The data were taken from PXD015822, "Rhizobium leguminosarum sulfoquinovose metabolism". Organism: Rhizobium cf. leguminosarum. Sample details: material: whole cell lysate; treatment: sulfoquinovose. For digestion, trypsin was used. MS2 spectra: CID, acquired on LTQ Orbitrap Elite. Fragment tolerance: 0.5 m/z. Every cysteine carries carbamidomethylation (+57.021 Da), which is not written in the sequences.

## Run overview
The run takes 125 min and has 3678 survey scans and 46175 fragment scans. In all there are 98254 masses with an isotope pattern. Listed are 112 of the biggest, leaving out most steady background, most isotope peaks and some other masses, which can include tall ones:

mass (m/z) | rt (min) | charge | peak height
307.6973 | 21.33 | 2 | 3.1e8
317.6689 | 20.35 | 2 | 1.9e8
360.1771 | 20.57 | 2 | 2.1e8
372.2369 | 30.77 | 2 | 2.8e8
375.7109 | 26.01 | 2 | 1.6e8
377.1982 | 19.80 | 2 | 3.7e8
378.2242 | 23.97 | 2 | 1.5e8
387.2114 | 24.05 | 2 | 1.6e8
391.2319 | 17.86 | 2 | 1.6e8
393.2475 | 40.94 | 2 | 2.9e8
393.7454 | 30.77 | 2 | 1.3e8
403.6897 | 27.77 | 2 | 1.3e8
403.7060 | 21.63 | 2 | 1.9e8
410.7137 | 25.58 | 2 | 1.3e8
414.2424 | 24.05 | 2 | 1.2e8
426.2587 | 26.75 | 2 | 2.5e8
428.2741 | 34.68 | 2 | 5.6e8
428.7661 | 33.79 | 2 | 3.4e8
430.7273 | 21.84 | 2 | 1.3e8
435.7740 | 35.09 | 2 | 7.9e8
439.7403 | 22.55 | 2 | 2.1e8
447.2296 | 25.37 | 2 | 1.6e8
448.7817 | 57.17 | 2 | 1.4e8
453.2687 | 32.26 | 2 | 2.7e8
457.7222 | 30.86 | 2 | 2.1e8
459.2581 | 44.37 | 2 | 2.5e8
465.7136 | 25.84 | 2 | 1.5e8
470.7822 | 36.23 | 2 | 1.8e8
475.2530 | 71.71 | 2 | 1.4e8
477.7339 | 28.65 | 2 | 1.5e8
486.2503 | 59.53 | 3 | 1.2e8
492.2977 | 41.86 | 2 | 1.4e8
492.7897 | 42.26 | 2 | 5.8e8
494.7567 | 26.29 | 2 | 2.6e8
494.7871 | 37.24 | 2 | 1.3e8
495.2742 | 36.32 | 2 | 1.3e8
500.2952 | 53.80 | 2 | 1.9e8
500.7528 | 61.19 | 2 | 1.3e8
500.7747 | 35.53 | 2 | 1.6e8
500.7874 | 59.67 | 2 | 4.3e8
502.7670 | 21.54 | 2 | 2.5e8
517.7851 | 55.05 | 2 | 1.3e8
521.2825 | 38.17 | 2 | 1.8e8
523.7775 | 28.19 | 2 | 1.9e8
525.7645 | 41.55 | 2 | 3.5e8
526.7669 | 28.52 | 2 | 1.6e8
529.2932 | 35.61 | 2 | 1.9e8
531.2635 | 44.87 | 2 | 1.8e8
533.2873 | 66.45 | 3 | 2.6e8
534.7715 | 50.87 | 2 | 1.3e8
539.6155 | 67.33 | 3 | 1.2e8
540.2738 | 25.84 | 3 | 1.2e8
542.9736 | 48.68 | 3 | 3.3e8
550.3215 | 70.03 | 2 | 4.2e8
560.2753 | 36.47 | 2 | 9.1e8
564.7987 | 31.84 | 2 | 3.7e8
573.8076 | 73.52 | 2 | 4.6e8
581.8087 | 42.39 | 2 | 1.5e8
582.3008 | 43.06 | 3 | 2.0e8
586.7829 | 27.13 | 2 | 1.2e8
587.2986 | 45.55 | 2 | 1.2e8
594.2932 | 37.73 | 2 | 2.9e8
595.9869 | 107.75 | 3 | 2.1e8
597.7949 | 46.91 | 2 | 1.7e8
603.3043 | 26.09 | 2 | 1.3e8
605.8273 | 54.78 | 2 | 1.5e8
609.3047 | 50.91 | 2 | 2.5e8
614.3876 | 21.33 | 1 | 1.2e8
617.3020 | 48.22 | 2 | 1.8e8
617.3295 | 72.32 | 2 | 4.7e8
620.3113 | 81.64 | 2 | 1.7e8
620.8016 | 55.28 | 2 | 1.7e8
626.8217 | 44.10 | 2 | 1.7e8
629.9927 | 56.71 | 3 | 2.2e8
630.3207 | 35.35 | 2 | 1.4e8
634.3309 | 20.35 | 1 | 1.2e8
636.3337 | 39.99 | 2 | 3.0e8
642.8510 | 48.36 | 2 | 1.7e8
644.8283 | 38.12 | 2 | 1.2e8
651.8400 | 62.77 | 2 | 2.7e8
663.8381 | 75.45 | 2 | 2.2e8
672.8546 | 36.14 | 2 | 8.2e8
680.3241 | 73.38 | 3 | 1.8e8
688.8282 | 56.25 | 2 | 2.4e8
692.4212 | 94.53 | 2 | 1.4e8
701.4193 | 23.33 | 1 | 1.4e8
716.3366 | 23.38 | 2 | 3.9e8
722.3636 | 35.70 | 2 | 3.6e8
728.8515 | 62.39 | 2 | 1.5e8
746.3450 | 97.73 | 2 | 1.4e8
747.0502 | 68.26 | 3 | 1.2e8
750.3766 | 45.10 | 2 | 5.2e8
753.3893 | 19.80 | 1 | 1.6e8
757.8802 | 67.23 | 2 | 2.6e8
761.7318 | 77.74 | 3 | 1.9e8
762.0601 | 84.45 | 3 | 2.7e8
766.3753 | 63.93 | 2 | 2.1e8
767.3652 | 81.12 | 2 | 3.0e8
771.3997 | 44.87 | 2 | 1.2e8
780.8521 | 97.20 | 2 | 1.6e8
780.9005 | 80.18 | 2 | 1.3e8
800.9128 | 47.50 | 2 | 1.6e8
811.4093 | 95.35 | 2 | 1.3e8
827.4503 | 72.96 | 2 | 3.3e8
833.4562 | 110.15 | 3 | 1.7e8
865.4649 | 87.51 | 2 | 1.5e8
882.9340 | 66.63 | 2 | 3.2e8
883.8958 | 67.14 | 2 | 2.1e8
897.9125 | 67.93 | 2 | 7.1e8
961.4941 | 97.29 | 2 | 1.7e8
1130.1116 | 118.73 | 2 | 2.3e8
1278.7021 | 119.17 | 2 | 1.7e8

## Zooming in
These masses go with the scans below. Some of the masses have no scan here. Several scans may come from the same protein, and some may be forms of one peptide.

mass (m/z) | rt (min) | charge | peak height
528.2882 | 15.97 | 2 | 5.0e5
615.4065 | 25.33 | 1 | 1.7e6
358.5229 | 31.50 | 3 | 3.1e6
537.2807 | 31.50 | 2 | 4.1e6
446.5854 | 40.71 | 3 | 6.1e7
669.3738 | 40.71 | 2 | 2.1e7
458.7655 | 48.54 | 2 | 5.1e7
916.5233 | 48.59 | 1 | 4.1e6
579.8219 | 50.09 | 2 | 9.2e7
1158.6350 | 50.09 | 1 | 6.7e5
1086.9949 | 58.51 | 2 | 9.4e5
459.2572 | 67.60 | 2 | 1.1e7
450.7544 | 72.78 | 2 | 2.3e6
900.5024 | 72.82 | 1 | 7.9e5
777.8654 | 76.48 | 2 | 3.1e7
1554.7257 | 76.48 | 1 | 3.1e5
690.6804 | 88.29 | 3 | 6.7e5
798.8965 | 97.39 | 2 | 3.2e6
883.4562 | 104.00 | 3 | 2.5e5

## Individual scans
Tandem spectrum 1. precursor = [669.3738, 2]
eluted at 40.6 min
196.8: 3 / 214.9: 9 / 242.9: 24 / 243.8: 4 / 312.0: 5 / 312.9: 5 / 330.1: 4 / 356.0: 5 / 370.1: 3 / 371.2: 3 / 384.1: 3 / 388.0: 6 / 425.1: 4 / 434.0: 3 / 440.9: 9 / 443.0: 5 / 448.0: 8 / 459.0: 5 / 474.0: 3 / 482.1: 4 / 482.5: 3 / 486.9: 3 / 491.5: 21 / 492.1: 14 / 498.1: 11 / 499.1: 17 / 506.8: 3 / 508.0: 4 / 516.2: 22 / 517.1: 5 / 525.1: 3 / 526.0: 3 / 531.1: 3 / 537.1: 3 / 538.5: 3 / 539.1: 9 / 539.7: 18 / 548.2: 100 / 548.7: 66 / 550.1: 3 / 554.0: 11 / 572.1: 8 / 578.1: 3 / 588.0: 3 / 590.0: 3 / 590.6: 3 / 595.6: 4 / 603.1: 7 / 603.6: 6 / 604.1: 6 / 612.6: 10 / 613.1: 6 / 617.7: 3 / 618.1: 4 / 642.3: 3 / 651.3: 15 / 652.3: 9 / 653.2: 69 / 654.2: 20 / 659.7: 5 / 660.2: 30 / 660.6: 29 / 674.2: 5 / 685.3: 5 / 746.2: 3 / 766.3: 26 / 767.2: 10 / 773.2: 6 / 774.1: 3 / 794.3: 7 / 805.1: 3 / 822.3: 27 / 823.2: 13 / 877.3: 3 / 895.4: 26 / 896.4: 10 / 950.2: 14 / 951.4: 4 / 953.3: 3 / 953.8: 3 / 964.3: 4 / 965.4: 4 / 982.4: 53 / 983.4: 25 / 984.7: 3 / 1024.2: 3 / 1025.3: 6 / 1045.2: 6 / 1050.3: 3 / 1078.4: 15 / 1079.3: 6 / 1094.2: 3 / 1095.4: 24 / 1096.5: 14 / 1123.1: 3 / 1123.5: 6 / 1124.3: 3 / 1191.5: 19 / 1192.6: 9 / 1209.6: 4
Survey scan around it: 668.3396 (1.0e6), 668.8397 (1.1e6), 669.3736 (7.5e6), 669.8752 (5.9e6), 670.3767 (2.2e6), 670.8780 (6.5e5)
Hits: {"LEISELHQQLK": 0.99}
Protein: ABC transporter ATP-binding protein (HLI17_24950, A0A7Y2W874, Rhizobium laguerreae)
Fragment matches: 214.9 -> a2, 242.9 -> b2, 356.0 -> b3, 370.1 -> y3-H2O, 371.2 -> y3-NH3, 425.1 -> b4-H2O, 443.0 -> b4, 491.5 -> y8 2+, 498.1 -> y4-H2O, 499.1 -> y4-NH3, 516.2 -> y4, 517.1 -> y4 isotope, 548.2 -> y9 2+, 554.0 -> b5-H2O, 572.1 -> b5, 612.6 -> y10 2+, 653.2 -> y5, 654.2 -> y5 isotope, 660.2 -> prec-H2O 2+, 685.3 -> b6, 766.3 -> y6, 767.2 -> y6 isotope, 794.3 -> a7, 822.3 -> b7, 823.2 -> b7 isotope, 877.3 -> y7-H2O, 895.4 -> y7, 896.4 -> y7 isotope, 950.2 -> b8, 964.3 -> y8-H2O, 982.4 -> y8, 983.4 -> y8 isotope, 1078.4 -> b9, 1079.3 -> b9 isotope, 1095.4 -> y9, 1096.5 -> y9 isotope, 1191.5 -> b10, 1192.6 -> b10 isotope

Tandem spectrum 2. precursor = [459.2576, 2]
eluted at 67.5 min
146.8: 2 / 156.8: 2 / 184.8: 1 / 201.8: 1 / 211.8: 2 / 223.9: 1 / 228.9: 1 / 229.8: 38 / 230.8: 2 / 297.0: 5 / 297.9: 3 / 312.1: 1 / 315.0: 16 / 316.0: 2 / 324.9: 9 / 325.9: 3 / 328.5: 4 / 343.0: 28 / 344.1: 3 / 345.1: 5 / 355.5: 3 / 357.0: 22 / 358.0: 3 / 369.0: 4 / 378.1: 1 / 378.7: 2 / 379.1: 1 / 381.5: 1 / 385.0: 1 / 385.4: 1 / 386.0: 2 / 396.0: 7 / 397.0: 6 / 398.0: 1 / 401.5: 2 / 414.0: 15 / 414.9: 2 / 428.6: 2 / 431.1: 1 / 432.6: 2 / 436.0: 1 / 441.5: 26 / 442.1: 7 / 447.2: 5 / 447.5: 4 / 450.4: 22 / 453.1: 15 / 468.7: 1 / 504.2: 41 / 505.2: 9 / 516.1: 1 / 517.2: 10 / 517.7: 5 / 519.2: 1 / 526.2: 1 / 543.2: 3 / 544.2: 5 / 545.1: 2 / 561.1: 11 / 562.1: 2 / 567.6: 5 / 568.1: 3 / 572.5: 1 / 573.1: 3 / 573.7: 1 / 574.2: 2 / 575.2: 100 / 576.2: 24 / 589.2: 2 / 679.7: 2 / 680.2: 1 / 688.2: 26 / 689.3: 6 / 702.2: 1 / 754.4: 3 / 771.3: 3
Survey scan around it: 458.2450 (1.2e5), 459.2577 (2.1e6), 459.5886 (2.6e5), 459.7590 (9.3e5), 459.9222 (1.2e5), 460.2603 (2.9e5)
Hits: {"N(+0.98)NIAFPLK": 0.50, "NN(+0.98)IAFPLK": 0.45}
The peaks do not settle the modification site.
Protein: ABC transporter ATP-binding protein (HLI17_24950, A0A7Y2W874, Rhizobium laguerreae)
Fragment matches, assuming the first: 146.8 -> y1, 211.8 -> b2-H2O, 229.8 -> b2, 315.0 -> a3, 324.9 -> b3-H2O, 343.0 -> b3, 357.0 -> y3, 358.0 -> y3 isotope, 386.0 -> a4, 396.0 -> b4-H2O, 414.0 -> b4, 414.9 -> b4 isotope, 504.2 -> y4, 505.2 -> y4 isotope, 561.1 -> b5, 562.1 -> b5 isotope, 575.2 -> y5, 576.2 -> y5 isotope, 688.2 -> y6, 689.3 -> y6 isotope, 771.3 -> b7

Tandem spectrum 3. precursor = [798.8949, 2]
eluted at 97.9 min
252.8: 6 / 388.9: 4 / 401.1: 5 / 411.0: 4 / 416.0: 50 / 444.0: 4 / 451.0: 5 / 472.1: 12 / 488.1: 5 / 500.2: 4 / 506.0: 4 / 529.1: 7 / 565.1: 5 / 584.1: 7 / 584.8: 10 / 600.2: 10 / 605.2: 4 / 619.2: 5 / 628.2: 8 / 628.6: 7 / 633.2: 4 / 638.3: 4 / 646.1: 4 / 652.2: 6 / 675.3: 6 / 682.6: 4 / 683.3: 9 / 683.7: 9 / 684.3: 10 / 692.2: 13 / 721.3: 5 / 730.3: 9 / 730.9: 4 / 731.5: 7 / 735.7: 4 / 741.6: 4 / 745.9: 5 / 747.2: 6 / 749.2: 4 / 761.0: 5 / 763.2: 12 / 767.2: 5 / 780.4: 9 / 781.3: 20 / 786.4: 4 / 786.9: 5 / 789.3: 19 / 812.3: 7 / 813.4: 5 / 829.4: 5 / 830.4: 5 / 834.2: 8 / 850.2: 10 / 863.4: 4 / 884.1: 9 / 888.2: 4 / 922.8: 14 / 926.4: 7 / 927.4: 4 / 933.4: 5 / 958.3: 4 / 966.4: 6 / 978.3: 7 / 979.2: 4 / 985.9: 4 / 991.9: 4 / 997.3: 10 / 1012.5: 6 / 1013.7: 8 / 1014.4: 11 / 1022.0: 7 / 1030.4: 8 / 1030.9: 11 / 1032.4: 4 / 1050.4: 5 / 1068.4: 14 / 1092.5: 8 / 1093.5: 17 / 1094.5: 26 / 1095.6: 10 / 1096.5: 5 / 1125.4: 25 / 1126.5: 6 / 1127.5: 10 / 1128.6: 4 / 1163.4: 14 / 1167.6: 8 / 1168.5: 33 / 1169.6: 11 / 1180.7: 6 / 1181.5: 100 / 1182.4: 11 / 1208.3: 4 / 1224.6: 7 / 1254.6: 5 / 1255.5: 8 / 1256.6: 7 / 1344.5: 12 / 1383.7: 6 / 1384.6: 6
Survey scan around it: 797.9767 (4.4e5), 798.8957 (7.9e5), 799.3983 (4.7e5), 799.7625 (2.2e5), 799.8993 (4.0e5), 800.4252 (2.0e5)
Hits: {"GLAMVFQSYALYPH": 0.75, "GIAMVFQSYALYPH": 0.20}
I/L variants: identical fragment masses.
Protein: ABC transporter ATP-binding protein (HLI17_24950, A0A7Y2W874, Rhizobium laguerreae)
Fragment matches, assuming the first: 416.0 -> y3, 472.1 -> b5, 529.1 -> y4, 600.2 -> y5, 619.2 -> b6, 747.2 -> b7, 763.2 -> y6, 834.2 -> b8, 850.2 -> y7, 978.3 -> y8, 979.2 -> y8 isotope, 997.3 -> b9, 1050.4 -> b10-H2O, 1068.4 -> b10, 1125.4 -> y9, 1126.5 -> y9 isotope, 1163.4 -> b11-H2O, 1181.5 -> b11, 1182.4 -> b11 isotope, 1344.5 -> b12

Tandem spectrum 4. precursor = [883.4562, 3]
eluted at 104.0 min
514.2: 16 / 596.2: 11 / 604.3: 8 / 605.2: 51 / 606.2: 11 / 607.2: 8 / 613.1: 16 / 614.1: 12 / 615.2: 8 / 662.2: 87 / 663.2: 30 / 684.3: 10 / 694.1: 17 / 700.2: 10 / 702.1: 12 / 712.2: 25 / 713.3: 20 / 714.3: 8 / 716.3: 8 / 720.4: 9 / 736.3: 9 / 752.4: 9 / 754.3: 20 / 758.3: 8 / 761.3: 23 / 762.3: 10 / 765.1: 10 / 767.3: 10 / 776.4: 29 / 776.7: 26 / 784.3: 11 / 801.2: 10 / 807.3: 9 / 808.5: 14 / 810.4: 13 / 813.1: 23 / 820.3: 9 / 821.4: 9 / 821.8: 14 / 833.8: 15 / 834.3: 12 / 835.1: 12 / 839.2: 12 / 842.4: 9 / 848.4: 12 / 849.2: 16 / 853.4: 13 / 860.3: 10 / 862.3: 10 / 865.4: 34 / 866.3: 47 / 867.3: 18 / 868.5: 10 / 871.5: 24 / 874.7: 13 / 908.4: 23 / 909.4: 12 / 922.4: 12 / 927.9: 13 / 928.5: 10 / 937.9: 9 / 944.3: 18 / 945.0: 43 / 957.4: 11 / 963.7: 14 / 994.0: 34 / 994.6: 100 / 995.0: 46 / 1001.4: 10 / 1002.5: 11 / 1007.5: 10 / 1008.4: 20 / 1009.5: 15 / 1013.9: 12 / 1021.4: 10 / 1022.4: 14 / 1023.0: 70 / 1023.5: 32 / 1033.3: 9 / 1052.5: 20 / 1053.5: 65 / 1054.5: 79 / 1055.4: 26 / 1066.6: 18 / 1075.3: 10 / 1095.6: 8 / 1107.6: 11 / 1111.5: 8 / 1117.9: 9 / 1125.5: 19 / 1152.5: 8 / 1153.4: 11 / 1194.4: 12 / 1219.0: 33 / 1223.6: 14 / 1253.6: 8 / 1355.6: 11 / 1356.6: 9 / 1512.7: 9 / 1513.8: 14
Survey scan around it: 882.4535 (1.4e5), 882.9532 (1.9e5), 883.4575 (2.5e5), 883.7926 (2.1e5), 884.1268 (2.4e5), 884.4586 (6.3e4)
Hits: {"VIPSIDLDIKDGEFVVFVGPSGCGK": 0.90}
Protein: ABC transporter ATP-binding protein (HLI17_24950, A0A7Y2W874, Rhizobium laguerreae)
Fragment matches: 605.2 -> y6, 606.2 -> y6 isotope, 662.2 -> y7, 663.2 -> y7 isotope, 720.4 -> y14 2+ or b7-H2O, 761.3 -> y8, 762.3 -> y8 isotope, 821.4 -> b15 2+, 853.4 -> b8, 908.4 -> y9, 909.4 -> y9 isotope, 945.0 -> b17 2+, 994.0 -> b18 2+, 1007.5 -> y10, 1023.0 -> b19 2+, 1219.0 -> y23 2+, 1253.6 -> y12

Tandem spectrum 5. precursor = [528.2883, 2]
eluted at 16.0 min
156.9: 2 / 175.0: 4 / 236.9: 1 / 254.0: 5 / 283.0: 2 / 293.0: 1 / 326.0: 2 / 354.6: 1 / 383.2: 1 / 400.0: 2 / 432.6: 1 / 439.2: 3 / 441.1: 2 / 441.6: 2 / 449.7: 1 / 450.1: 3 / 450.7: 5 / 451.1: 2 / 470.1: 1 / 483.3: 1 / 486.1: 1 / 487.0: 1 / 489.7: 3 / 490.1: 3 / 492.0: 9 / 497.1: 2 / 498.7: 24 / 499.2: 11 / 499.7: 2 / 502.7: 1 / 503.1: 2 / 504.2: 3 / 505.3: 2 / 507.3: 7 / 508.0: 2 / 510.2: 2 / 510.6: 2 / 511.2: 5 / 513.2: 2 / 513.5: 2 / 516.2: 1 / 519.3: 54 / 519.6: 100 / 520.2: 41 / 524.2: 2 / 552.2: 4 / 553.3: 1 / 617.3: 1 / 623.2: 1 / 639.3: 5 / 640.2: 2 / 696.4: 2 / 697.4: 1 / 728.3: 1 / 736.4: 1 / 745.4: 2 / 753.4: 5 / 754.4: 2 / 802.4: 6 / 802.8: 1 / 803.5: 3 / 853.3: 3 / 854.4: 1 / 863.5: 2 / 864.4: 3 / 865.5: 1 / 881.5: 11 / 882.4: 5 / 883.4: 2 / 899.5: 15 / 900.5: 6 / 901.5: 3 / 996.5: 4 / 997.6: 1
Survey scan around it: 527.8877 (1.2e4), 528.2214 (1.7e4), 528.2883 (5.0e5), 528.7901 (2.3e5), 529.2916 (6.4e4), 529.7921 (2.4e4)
Hits: {"RPGQLSGGQR": 0.99}
Protein: a variant or close relative of ABC transporter ATP-binding protein (HLI17_24950, A0A7Y2W874, Rhizobium laguerreae)
Fragment matches: 175.0 -> y1, 254.0 -> b2, 439.2 -> b4, 504.2 -> y5, 519.6 -> prec-H2O 2+, 552.2 -> b5, 553.3 -> b5 isotope, 639.3 -> b6, 640.2 -> b6 isotope, 696.4 -> b7, 697.4 -> b7 isotope, 745.4 -> y7, 753.4 -> b8, 754.4 -> b8 isotope, 802.4 -> y8, 863.5 -> b9-H2O, 864.4 -> b9-NH3, 865.5 -> b9-NH3 isotope, 881.5 -> b9, 899.5 -> y9, 900.5 -> y9 isotope

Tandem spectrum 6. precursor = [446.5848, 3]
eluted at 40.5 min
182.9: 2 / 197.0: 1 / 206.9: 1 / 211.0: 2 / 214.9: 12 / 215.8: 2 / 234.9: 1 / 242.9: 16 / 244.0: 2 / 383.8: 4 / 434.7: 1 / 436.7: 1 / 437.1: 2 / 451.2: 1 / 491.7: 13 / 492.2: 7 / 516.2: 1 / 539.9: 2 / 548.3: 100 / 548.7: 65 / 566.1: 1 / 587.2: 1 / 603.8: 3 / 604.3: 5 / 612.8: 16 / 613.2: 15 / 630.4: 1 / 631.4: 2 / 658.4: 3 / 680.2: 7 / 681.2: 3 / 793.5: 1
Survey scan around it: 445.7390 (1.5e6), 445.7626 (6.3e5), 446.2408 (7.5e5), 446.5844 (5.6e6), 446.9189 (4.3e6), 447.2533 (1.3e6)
The same neutral mass as scan 1, in a different charge state and at about the same time. The peaks in common include scan 1's b2, y8 2+, y9 2+ and y10 2+.
Hits: {"LEISELHQQLK": 0.99}
Protein: ABC transporter ATP-binding protein (HLI17_24950, A0A7Y2W874, Rhizobium laguerreae)
Fragment matches: 214.9 -> a2, 242.9 -> b2, 383.8 -> y6 2+, 491.7 -> y8 2+, 548.3 -> y9 2+, 603.8 -> y10-H2O 2+, 612.8 -> y10 2+

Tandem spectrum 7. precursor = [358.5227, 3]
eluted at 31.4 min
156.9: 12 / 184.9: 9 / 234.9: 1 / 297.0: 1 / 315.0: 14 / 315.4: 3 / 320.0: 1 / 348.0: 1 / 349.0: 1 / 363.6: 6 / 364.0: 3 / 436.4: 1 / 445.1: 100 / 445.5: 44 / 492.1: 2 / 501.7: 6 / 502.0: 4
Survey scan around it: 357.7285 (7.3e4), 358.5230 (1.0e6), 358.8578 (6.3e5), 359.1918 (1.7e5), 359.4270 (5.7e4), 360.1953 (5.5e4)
Hits: {"ALYPHMSVR": 0.98}
Protein: ABC transporter ATP-binding protein (HLI17_24950, A0A7Y2W874, Rhizobium laguerreae)
Fragment matches: 156.9 -> a2 or y1-H2O, 184.9 -> b2, 315.0 -> y5 2+, 348.0 -> b3, 363.6 -> y6 2+, 445.5 -> y7 2+, 492.1 -> y4, 501.7 -> y8 2+

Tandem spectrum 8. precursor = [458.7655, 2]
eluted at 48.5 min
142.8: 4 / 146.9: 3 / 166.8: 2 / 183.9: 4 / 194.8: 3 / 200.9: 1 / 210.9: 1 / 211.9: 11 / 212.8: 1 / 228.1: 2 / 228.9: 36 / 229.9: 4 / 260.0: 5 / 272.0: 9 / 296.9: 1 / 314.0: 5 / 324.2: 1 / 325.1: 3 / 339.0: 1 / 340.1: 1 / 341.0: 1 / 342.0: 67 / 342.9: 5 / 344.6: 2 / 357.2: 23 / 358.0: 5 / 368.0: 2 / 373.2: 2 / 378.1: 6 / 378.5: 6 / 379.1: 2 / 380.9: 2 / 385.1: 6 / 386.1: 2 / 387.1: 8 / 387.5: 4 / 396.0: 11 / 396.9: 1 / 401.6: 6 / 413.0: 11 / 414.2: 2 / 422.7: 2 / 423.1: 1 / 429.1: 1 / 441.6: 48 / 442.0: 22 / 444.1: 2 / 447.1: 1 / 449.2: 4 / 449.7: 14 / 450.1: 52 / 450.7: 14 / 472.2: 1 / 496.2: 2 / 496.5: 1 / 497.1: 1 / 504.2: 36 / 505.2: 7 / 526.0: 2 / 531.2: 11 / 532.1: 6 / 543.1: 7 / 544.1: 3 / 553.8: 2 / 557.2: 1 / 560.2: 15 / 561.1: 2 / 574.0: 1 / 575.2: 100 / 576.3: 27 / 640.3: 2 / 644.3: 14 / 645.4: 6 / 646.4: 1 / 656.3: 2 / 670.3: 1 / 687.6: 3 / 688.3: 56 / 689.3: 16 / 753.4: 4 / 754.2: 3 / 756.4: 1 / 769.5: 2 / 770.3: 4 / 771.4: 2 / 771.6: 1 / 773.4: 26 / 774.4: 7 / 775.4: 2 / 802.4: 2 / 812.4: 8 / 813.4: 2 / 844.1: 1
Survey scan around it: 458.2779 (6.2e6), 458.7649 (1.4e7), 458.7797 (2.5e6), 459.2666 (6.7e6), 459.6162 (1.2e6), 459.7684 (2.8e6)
Hits: {"NNIAFPLK": 0.99}
Protein: ABC transporter ATP-binding protein (HLI17_24950, A0A7Y2W874, Rhizobium laguerreae)
Fragment matches: 146.9 -> y1, 211.9 -> b2-NH3, 228.9 -> b2, 260.0 -> y2, 314.0 -> a3, 325.1 -> b3-NH3, 342.0 -> b3, 357.2 -> y3, 358.0 -> y3 isotope, 385.1 -> a4, 396.0 -> b4-NH3, 396.9 -> b4-NH3 isotope, 401.6 -> y7 2+, 413.0 -> b4, 414.2 -> b4 isotope, 450.1 -> prec-H2O 2+, 450.7 -> prec-NH3 2+, 504.2 -> y4, 505.2 -> y4 isotope, 543.1 -> b5-NH3, 544.1 -> b5-NH3 isotope, 560.2 -> b5, 561.1 -> b5 isotope, 575.2 -> y5, 576.3 -> y5 isotope, 688.3 -> y6, 689.3 -> y6 isotope, 753.4 -> b7-NH3, 770.3 -> b7, 771.4 -> b7 isotope

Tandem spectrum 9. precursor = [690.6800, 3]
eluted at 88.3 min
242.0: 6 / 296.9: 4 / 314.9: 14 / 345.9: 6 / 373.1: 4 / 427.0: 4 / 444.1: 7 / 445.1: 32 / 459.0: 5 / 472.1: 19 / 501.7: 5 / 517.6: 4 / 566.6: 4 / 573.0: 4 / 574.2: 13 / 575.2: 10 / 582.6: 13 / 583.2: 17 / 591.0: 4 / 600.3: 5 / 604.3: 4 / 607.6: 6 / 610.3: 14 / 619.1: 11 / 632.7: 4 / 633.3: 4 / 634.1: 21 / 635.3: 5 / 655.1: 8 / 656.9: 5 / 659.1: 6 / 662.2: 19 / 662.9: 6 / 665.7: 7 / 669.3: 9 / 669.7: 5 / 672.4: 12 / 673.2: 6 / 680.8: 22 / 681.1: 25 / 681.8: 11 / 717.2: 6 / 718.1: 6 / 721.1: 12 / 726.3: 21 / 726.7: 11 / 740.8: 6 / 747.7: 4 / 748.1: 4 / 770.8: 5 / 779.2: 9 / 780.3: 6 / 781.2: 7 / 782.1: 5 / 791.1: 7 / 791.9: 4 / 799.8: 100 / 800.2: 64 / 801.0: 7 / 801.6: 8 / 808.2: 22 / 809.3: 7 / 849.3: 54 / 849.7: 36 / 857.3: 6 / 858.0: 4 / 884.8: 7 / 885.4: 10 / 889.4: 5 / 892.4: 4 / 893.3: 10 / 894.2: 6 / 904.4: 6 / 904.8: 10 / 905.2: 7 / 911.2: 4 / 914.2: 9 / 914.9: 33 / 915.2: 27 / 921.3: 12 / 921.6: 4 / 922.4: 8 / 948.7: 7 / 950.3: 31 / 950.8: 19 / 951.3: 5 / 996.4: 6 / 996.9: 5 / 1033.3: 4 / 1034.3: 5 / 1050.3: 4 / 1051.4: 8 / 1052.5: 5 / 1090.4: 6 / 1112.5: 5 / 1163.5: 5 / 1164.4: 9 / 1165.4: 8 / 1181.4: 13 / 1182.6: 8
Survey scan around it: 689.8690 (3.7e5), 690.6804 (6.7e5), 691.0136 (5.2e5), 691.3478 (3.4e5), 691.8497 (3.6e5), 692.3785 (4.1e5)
Against scan 7, the neutral mass is about 996.47 Da heavier. Recurring here: that scan's y5 2+ and y7 2+. Moved by the same mass: that scan's b2 to 1181.4 (b11 here).
Hits: {"GLAMVFQSYALYPHMSVR": 0.90, "GIAMVFQSYALYPHMSVR": 0.10}
I/L variants: identical fragment masses.
Protein: ABC transporter ATP-binding protein (HLI17_24950, A0A7Y2W874, Rhizobium laguerreae)
Fragment matches, assuming the first: 242.0 -> b3, 314.9 -> y5 2+, 373.1 -> b4, 445.1 -> y7 2+, 472.1 -> b5, 619.1 -> b6, 634.1 -> y16 3+, 662.2 -> y11 2+, 721.1 -> b13 2+, 726.7 -> y12 2+, 799.8 -> y13 2+, 849.3 -> y14 2+, 889.4 -> y7, 914.9 -> y15 2+, 950.3 -> y16 2+, 1181.4 -> b11, 1182.6 -> b11 isotope

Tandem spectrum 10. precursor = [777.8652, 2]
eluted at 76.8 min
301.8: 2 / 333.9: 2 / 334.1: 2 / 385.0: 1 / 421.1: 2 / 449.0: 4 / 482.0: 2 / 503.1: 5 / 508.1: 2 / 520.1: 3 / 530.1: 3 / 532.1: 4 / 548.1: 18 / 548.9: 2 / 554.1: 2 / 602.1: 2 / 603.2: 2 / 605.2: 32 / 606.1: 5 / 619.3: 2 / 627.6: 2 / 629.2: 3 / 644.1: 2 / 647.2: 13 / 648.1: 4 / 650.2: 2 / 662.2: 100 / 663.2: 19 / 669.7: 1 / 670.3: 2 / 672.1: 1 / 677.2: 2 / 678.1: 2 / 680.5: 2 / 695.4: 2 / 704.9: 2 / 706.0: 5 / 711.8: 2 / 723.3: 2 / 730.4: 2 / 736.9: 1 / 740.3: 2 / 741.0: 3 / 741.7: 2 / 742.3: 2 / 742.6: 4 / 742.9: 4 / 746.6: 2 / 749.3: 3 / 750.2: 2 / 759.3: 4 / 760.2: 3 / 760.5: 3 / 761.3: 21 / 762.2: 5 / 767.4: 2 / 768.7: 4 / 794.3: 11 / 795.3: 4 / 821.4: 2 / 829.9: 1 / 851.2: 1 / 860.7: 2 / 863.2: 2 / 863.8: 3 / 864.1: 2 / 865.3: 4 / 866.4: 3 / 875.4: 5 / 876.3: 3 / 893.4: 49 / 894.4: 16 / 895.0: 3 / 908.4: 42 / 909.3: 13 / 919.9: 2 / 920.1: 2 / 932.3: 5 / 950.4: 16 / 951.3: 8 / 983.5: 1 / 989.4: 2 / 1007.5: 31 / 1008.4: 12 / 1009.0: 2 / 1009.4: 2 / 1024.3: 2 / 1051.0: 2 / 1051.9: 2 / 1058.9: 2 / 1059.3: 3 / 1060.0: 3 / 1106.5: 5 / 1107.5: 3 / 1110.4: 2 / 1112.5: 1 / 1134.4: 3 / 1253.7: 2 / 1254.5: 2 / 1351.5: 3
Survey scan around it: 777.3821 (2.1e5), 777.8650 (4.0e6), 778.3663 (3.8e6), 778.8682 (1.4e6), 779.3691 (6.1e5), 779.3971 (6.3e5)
Compared with scan 4, the neutral mass is about 1093.63 Da lighter. Recurring here: scan 4's y6, y7, y8, y9, y10 and y12.
Hits: {"DGEFVVFVGPSGCGK": 0.99}
Protein: ABC transporter ATP-binding protein (HLI17_24950, A0A7Y2W874, Rhizobium laguerreae)
Fragment matches: 449.0 -> b4, 520.1 -> a5, 530.1 -> b5-H2O, 548.1 -> b5, 548.9 -> b5 isotope, 605.2 -> y6, 606.1 -> y6 isotope, 629.2 -> b6-H2O, 644.1 -> y7-H2O, 647.2 -> b6, 648.1 -> b6 isotope, 662.2 -> y7, 663.2 -> y7 isotope, 761.3 -> y8, 762.2 -> y8 isotope, 794.3 -> b7, 795.3 -> b7 isotope, 875.4 -> b8-H2O, 876.3 -> b8-H2O isotope, 893.4 -> b8, 894.4 -> b8 isotope, 908.4 -> y9, 909.3 -> y9 isotope, 932.3 -> b9-H2O, 950.4 -> b9, 951.3 -> b9 isotope, 1007.5 -> y10, 1008.4 -> y10 isotope, 1134.4 -> b11, 1253.7 -> y12, 1254.5 -> y12 isotope, 1351.5 -> b13

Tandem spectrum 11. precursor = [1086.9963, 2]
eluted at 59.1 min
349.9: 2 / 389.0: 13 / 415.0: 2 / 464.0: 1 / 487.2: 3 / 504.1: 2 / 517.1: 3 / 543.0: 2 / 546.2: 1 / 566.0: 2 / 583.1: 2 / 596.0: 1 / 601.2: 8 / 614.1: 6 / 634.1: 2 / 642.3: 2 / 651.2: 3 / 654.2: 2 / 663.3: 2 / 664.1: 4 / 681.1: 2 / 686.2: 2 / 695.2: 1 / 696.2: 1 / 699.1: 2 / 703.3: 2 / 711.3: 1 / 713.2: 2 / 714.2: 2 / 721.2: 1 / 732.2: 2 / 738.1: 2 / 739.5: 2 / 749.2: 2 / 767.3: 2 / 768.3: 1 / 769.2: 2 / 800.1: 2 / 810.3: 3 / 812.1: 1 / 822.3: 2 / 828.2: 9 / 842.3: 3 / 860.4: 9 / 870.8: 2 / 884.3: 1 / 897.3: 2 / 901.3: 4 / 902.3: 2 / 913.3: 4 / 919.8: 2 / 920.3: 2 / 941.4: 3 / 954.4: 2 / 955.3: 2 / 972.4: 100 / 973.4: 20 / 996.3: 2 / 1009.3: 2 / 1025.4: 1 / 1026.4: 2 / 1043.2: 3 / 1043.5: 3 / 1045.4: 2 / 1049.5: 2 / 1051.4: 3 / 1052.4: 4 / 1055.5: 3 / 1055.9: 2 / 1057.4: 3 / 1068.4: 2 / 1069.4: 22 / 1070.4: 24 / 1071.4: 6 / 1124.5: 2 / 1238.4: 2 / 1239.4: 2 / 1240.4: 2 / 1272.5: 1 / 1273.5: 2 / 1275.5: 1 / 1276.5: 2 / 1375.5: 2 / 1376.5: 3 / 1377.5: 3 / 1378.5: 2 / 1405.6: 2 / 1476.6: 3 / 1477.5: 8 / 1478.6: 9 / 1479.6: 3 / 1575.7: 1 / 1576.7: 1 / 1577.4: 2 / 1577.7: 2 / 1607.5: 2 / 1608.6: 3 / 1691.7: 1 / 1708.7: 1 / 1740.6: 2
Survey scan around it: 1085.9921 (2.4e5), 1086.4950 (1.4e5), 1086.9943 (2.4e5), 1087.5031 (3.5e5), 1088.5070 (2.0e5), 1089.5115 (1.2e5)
Hits: {"TTMVYVTHDQ(+0.98)VEAMTMADK at M+1": 0.60}
Protein: ABC transporter ATP-binding protein (HLI17_24950, A0A7Y2W874, Rhizobium laguerreae), if the peptide is right
Fragment matches: 1124.5 -> y10, 1376.5 -> y12, 1377.5 -> a12, 1476.6 -> b13, 1477.5 -> y13, 1478.6 -> y13 isotope, 1607.5 -> b14

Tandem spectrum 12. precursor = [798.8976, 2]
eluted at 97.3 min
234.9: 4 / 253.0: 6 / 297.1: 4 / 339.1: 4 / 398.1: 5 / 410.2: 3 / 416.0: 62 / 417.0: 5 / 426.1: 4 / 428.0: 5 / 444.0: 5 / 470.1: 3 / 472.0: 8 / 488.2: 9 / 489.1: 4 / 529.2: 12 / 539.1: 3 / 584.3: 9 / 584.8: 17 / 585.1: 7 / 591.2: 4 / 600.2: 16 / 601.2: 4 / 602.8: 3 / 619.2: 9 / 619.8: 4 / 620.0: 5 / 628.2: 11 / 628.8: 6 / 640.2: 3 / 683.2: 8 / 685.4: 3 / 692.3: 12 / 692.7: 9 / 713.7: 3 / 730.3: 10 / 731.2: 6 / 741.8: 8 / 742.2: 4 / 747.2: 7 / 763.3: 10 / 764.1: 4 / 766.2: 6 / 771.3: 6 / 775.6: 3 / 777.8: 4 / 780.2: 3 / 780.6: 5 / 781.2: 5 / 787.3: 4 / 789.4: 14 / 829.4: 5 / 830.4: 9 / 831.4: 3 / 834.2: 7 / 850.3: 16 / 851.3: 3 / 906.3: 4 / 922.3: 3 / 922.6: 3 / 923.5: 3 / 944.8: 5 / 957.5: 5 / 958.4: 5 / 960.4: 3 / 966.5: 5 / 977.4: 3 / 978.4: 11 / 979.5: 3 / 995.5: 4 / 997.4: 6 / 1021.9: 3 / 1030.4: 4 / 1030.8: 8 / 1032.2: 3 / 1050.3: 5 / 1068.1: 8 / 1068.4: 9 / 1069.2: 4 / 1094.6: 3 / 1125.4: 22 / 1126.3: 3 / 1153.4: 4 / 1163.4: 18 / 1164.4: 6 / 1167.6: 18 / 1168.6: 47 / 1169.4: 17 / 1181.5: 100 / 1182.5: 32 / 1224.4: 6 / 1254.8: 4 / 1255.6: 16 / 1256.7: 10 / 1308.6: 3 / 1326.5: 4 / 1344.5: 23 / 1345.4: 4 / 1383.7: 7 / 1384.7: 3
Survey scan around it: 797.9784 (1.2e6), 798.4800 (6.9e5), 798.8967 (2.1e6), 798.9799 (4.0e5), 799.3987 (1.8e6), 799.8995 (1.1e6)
Against scan 9, the neutral mass is about 473.24 Da lighter. Shared peaks include scan 9's b6 and b11. Shifted by that mass: that scan's y7 to 416.0 (y3 here).
Hits: {"GLAMVFQSYALYPH": 0.75, "GIAMVFQSYALYPH": 0.20}
I/L variants: identical fragment masses.
Protein: ABC transporter ATP-binding protein (HLI17_24950, A0A7Y2W874, Rhizobium laguerreae)
Fragment matches, assuming the first: 253.0 -> y2, 398.1 -> y3-H2O, 416.0 -> y3, 417.0 -> y3 isotope, 529.2 -> y4, 591.2 -> a6, 600.2 -> y5, 619.2 -> b6, 730.3 -> b7-NH3, 747.2 -> b7, 763.3 -> y6, 764.1 -> y6 isotope, 850.3 -> y7, 851.3 -> y7 isotope, 960.4 -> y8-H2O, 978.4 -> y8, 997.4 -> b9, 1068.4 -> b10, 1069.2 -> b10 isotope, 1125.4 -> y9, 1126.3 -> y9 isotope, 1163.4 -> b11-H2O, 1181.5 -> b11, 1182.5 -> b11 isotope, 1224.4 -> y10, 1326.5 -> b12-H2O, 1344.5 -> b12, 1345.4 -> b12 isotope

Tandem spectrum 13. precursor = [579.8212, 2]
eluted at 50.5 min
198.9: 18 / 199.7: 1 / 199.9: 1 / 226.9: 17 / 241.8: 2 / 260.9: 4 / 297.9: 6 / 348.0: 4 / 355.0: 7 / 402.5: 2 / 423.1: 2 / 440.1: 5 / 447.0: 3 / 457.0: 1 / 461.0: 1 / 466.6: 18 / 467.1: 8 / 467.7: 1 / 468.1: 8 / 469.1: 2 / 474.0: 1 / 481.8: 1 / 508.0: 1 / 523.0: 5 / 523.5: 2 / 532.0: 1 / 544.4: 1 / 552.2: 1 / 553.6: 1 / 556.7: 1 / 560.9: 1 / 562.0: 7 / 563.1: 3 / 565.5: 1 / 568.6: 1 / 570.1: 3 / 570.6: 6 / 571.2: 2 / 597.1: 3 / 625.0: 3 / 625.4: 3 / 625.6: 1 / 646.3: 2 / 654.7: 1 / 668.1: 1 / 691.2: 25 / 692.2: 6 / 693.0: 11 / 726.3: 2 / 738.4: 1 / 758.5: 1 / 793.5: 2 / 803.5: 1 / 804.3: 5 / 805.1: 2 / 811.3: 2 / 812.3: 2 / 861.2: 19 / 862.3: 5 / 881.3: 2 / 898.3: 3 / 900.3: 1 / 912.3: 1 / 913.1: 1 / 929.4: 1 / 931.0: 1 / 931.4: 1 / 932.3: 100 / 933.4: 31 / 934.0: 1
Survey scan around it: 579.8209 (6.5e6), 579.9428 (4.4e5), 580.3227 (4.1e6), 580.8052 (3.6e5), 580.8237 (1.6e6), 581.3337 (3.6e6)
Hits: {"LIAGLEDVSGGK": 0.99}
Protein: ABC transporter ATP-binding protein (HLI17_24950, A0A7Y2W874, Rhizobium laguerreae)
Fragment matches: 198.9 -> a2, 226.9 -> b2, 260.9 -> y3, 297.9 -> b3, 348.0 -> y4, 355.0 -> b4, 440.1 -> a5, 447.0 -> y5, 466.6 -> y10 2+, 468.1 -> b5, 469.1 -> b5 isotope, 562.0 -> y6, 563.1 -> y6 isotope, 570.6 -> prec-H2O 2+, 597.1 -> b6, 691.2 -> y7, 692.2 -> y7 isotope, 804.3 -> y8, 805.1 -> y8 isotope, 811.3 -> b8, 861.2 -> y9, 862.3 -> y9 isotope, 898.3 -> b9, 932.3 -> y10, 933.4 -> y10 isotope

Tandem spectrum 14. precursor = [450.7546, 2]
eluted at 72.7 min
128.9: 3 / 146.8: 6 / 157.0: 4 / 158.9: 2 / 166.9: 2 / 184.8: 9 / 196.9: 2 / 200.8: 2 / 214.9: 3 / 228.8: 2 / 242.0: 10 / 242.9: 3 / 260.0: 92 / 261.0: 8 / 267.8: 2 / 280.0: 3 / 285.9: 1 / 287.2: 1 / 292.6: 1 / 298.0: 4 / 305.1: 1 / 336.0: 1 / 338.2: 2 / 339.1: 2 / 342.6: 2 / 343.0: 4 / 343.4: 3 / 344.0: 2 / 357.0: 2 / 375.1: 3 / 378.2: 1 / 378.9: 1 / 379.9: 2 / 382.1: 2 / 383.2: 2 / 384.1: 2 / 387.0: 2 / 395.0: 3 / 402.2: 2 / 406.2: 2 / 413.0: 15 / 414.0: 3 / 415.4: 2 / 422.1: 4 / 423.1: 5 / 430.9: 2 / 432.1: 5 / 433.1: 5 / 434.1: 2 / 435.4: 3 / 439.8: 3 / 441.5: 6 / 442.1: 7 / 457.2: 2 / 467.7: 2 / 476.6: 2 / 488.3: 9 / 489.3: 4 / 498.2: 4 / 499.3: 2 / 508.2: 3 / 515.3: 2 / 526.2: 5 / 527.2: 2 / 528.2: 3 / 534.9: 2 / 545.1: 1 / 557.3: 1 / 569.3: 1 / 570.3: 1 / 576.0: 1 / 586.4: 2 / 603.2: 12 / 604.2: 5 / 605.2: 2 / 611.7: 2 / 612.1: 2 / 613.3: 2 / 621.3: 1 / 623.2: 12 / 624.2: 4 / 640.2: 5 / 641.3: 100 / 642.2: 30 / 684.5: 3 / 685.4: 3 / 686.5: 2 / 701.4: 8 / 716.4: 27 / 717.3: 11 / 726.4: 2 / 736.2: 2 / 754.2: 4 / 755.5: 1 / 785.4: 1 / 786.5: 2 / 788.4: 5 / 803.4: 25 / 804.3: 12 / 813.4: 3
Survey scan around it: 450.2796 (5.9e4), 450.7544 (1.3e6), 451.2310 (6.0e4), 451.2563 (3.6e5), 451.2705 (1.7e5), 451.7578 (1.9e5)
Hits: {"PSIDLDIK": 0.99}
Protein: ABC transporter ATP-binding protein (HLI17_24950, A0A7Y2W874, Rhizobium laguerreae)
Fragment matches: 157.0 -> a2, 166.9 -> b2-H2O, 184.8 -> b2, 242.0 -> y2-H2O, 260.0 -> y2, 280.0 -> b3-H2O, 298.0 -> b3, 375.1 -> y3, 395.0 -> b4-H2O, 413.0 -> b4, 414.0 -> b4 isotope, 488.3 -> y4, 489.3 -> y4 isotope, 508.2 -> b5-H2O, 526.2 -> b5, 527.2 -> b5 isotope, 603.2 -> y5, 604.2 -> y5 isotope, 623.2 -> b6-H2O, 624.2 -> b6-H2O isotope, 641.3 -> b6, 642.2 -> b6 isotope, 716.4 -> y6, 717.3 -> y6 isotope, 754.2 -> b7, 803.4 -> y7, 804.3 -> y7 isotope

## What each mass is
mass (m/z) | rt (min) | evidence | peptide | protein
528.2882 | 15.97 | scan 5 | RPGQLSGGQR | a variant or close relative of ABC transporter ATP-binding protein (A0A7Y2W874)
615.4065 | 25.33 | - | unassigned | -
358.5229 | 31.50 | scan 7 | ALYPHMSVR | ABC transporter ATP-binding protein (A0A7Y2W874)
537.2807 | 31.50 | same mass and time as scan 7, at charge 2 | ALYPHMSVR | ABC transporter ATP-binding protein (A0A7Y2W874)
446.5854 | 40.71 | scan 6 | LEISELHQQLK | ABC transporter ATP-binding protein (A0A7Y2W874)
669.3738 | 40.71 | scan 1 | LEISELHQQLK | ABC transporter ATP-binding protein (A0A7Y2W874)
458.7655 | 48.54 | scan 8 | NNIAFPLK | ABC transporter ATP-binding protein (A0A7Y2W874)
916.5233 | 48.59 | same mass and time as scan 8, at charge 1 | NNIAFPLK | ABC transporter ATP-binding protein (A0A7Y2W874)
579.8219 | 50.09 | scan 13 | LIAGLEDVSGGK | ABC transporter ATP-binding protein (A0A7Y2W874)
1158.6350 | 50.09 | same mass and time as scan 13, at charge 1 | LIAGLEDVSGGK | ABC transporter ATP-binding protein (A0A7Y2W874)
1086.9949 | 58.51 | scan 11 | TTMVYVTHDQ(+0.98)VEAMTMADK at M+1 (uncertain) | ABC transporter ATP-binding protein (A0A7Y2W874), if the peptide is right
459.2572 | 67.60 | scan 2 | N(+0.98)NIAFPLK (site uncertain) | ABC transporter ATP-binding protein (A0A7Y2W874)
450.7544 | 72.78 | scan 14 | PSIDLDIK | ABC transporter ATP-binding protein (A0A7Y2W874)
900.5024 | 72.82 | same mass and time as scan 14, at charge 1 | PSIDLDIK | ABC transporter ATP-binding protein (A0A7Y2W874)
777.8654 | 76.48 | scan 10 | DGEFVVFVGPSGCGK | ABC transporter ATP-binding protein (A0A7Y2W874)
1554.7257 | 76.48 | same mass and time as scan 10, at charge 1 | DGEFVVFVGPSGCGK | ABC transporter ATP-binding protein (A0A7Y2W874)
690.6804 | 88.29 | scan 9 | GLAMVFQSYALYPHMSVR | ABC transporter ATP-binding protein (A0A7Y2W874)
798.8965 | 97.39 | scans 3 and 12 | GLAMVFQSYALYPH (I or L uncertain) | ABC transporter ATP-binding protein (A0A7Y2W874)
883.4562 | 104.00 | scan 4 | VIPSIDLDIKDGEFVVFVGPSGCGK | ABC transporter ATP-binding protein (A0A7Y2W874)

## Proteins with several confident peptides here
- Scans 1, 2, 3, 4, 5, 6, 7, 8, 9, 10, 12, 13 and 14: 10 peptides of ABC transporter ATP-binding protein (HLI17_24950, A0A7Y2W874, Rhizobium laguerreae) or of its close relatives. Scan 11 may belong here too.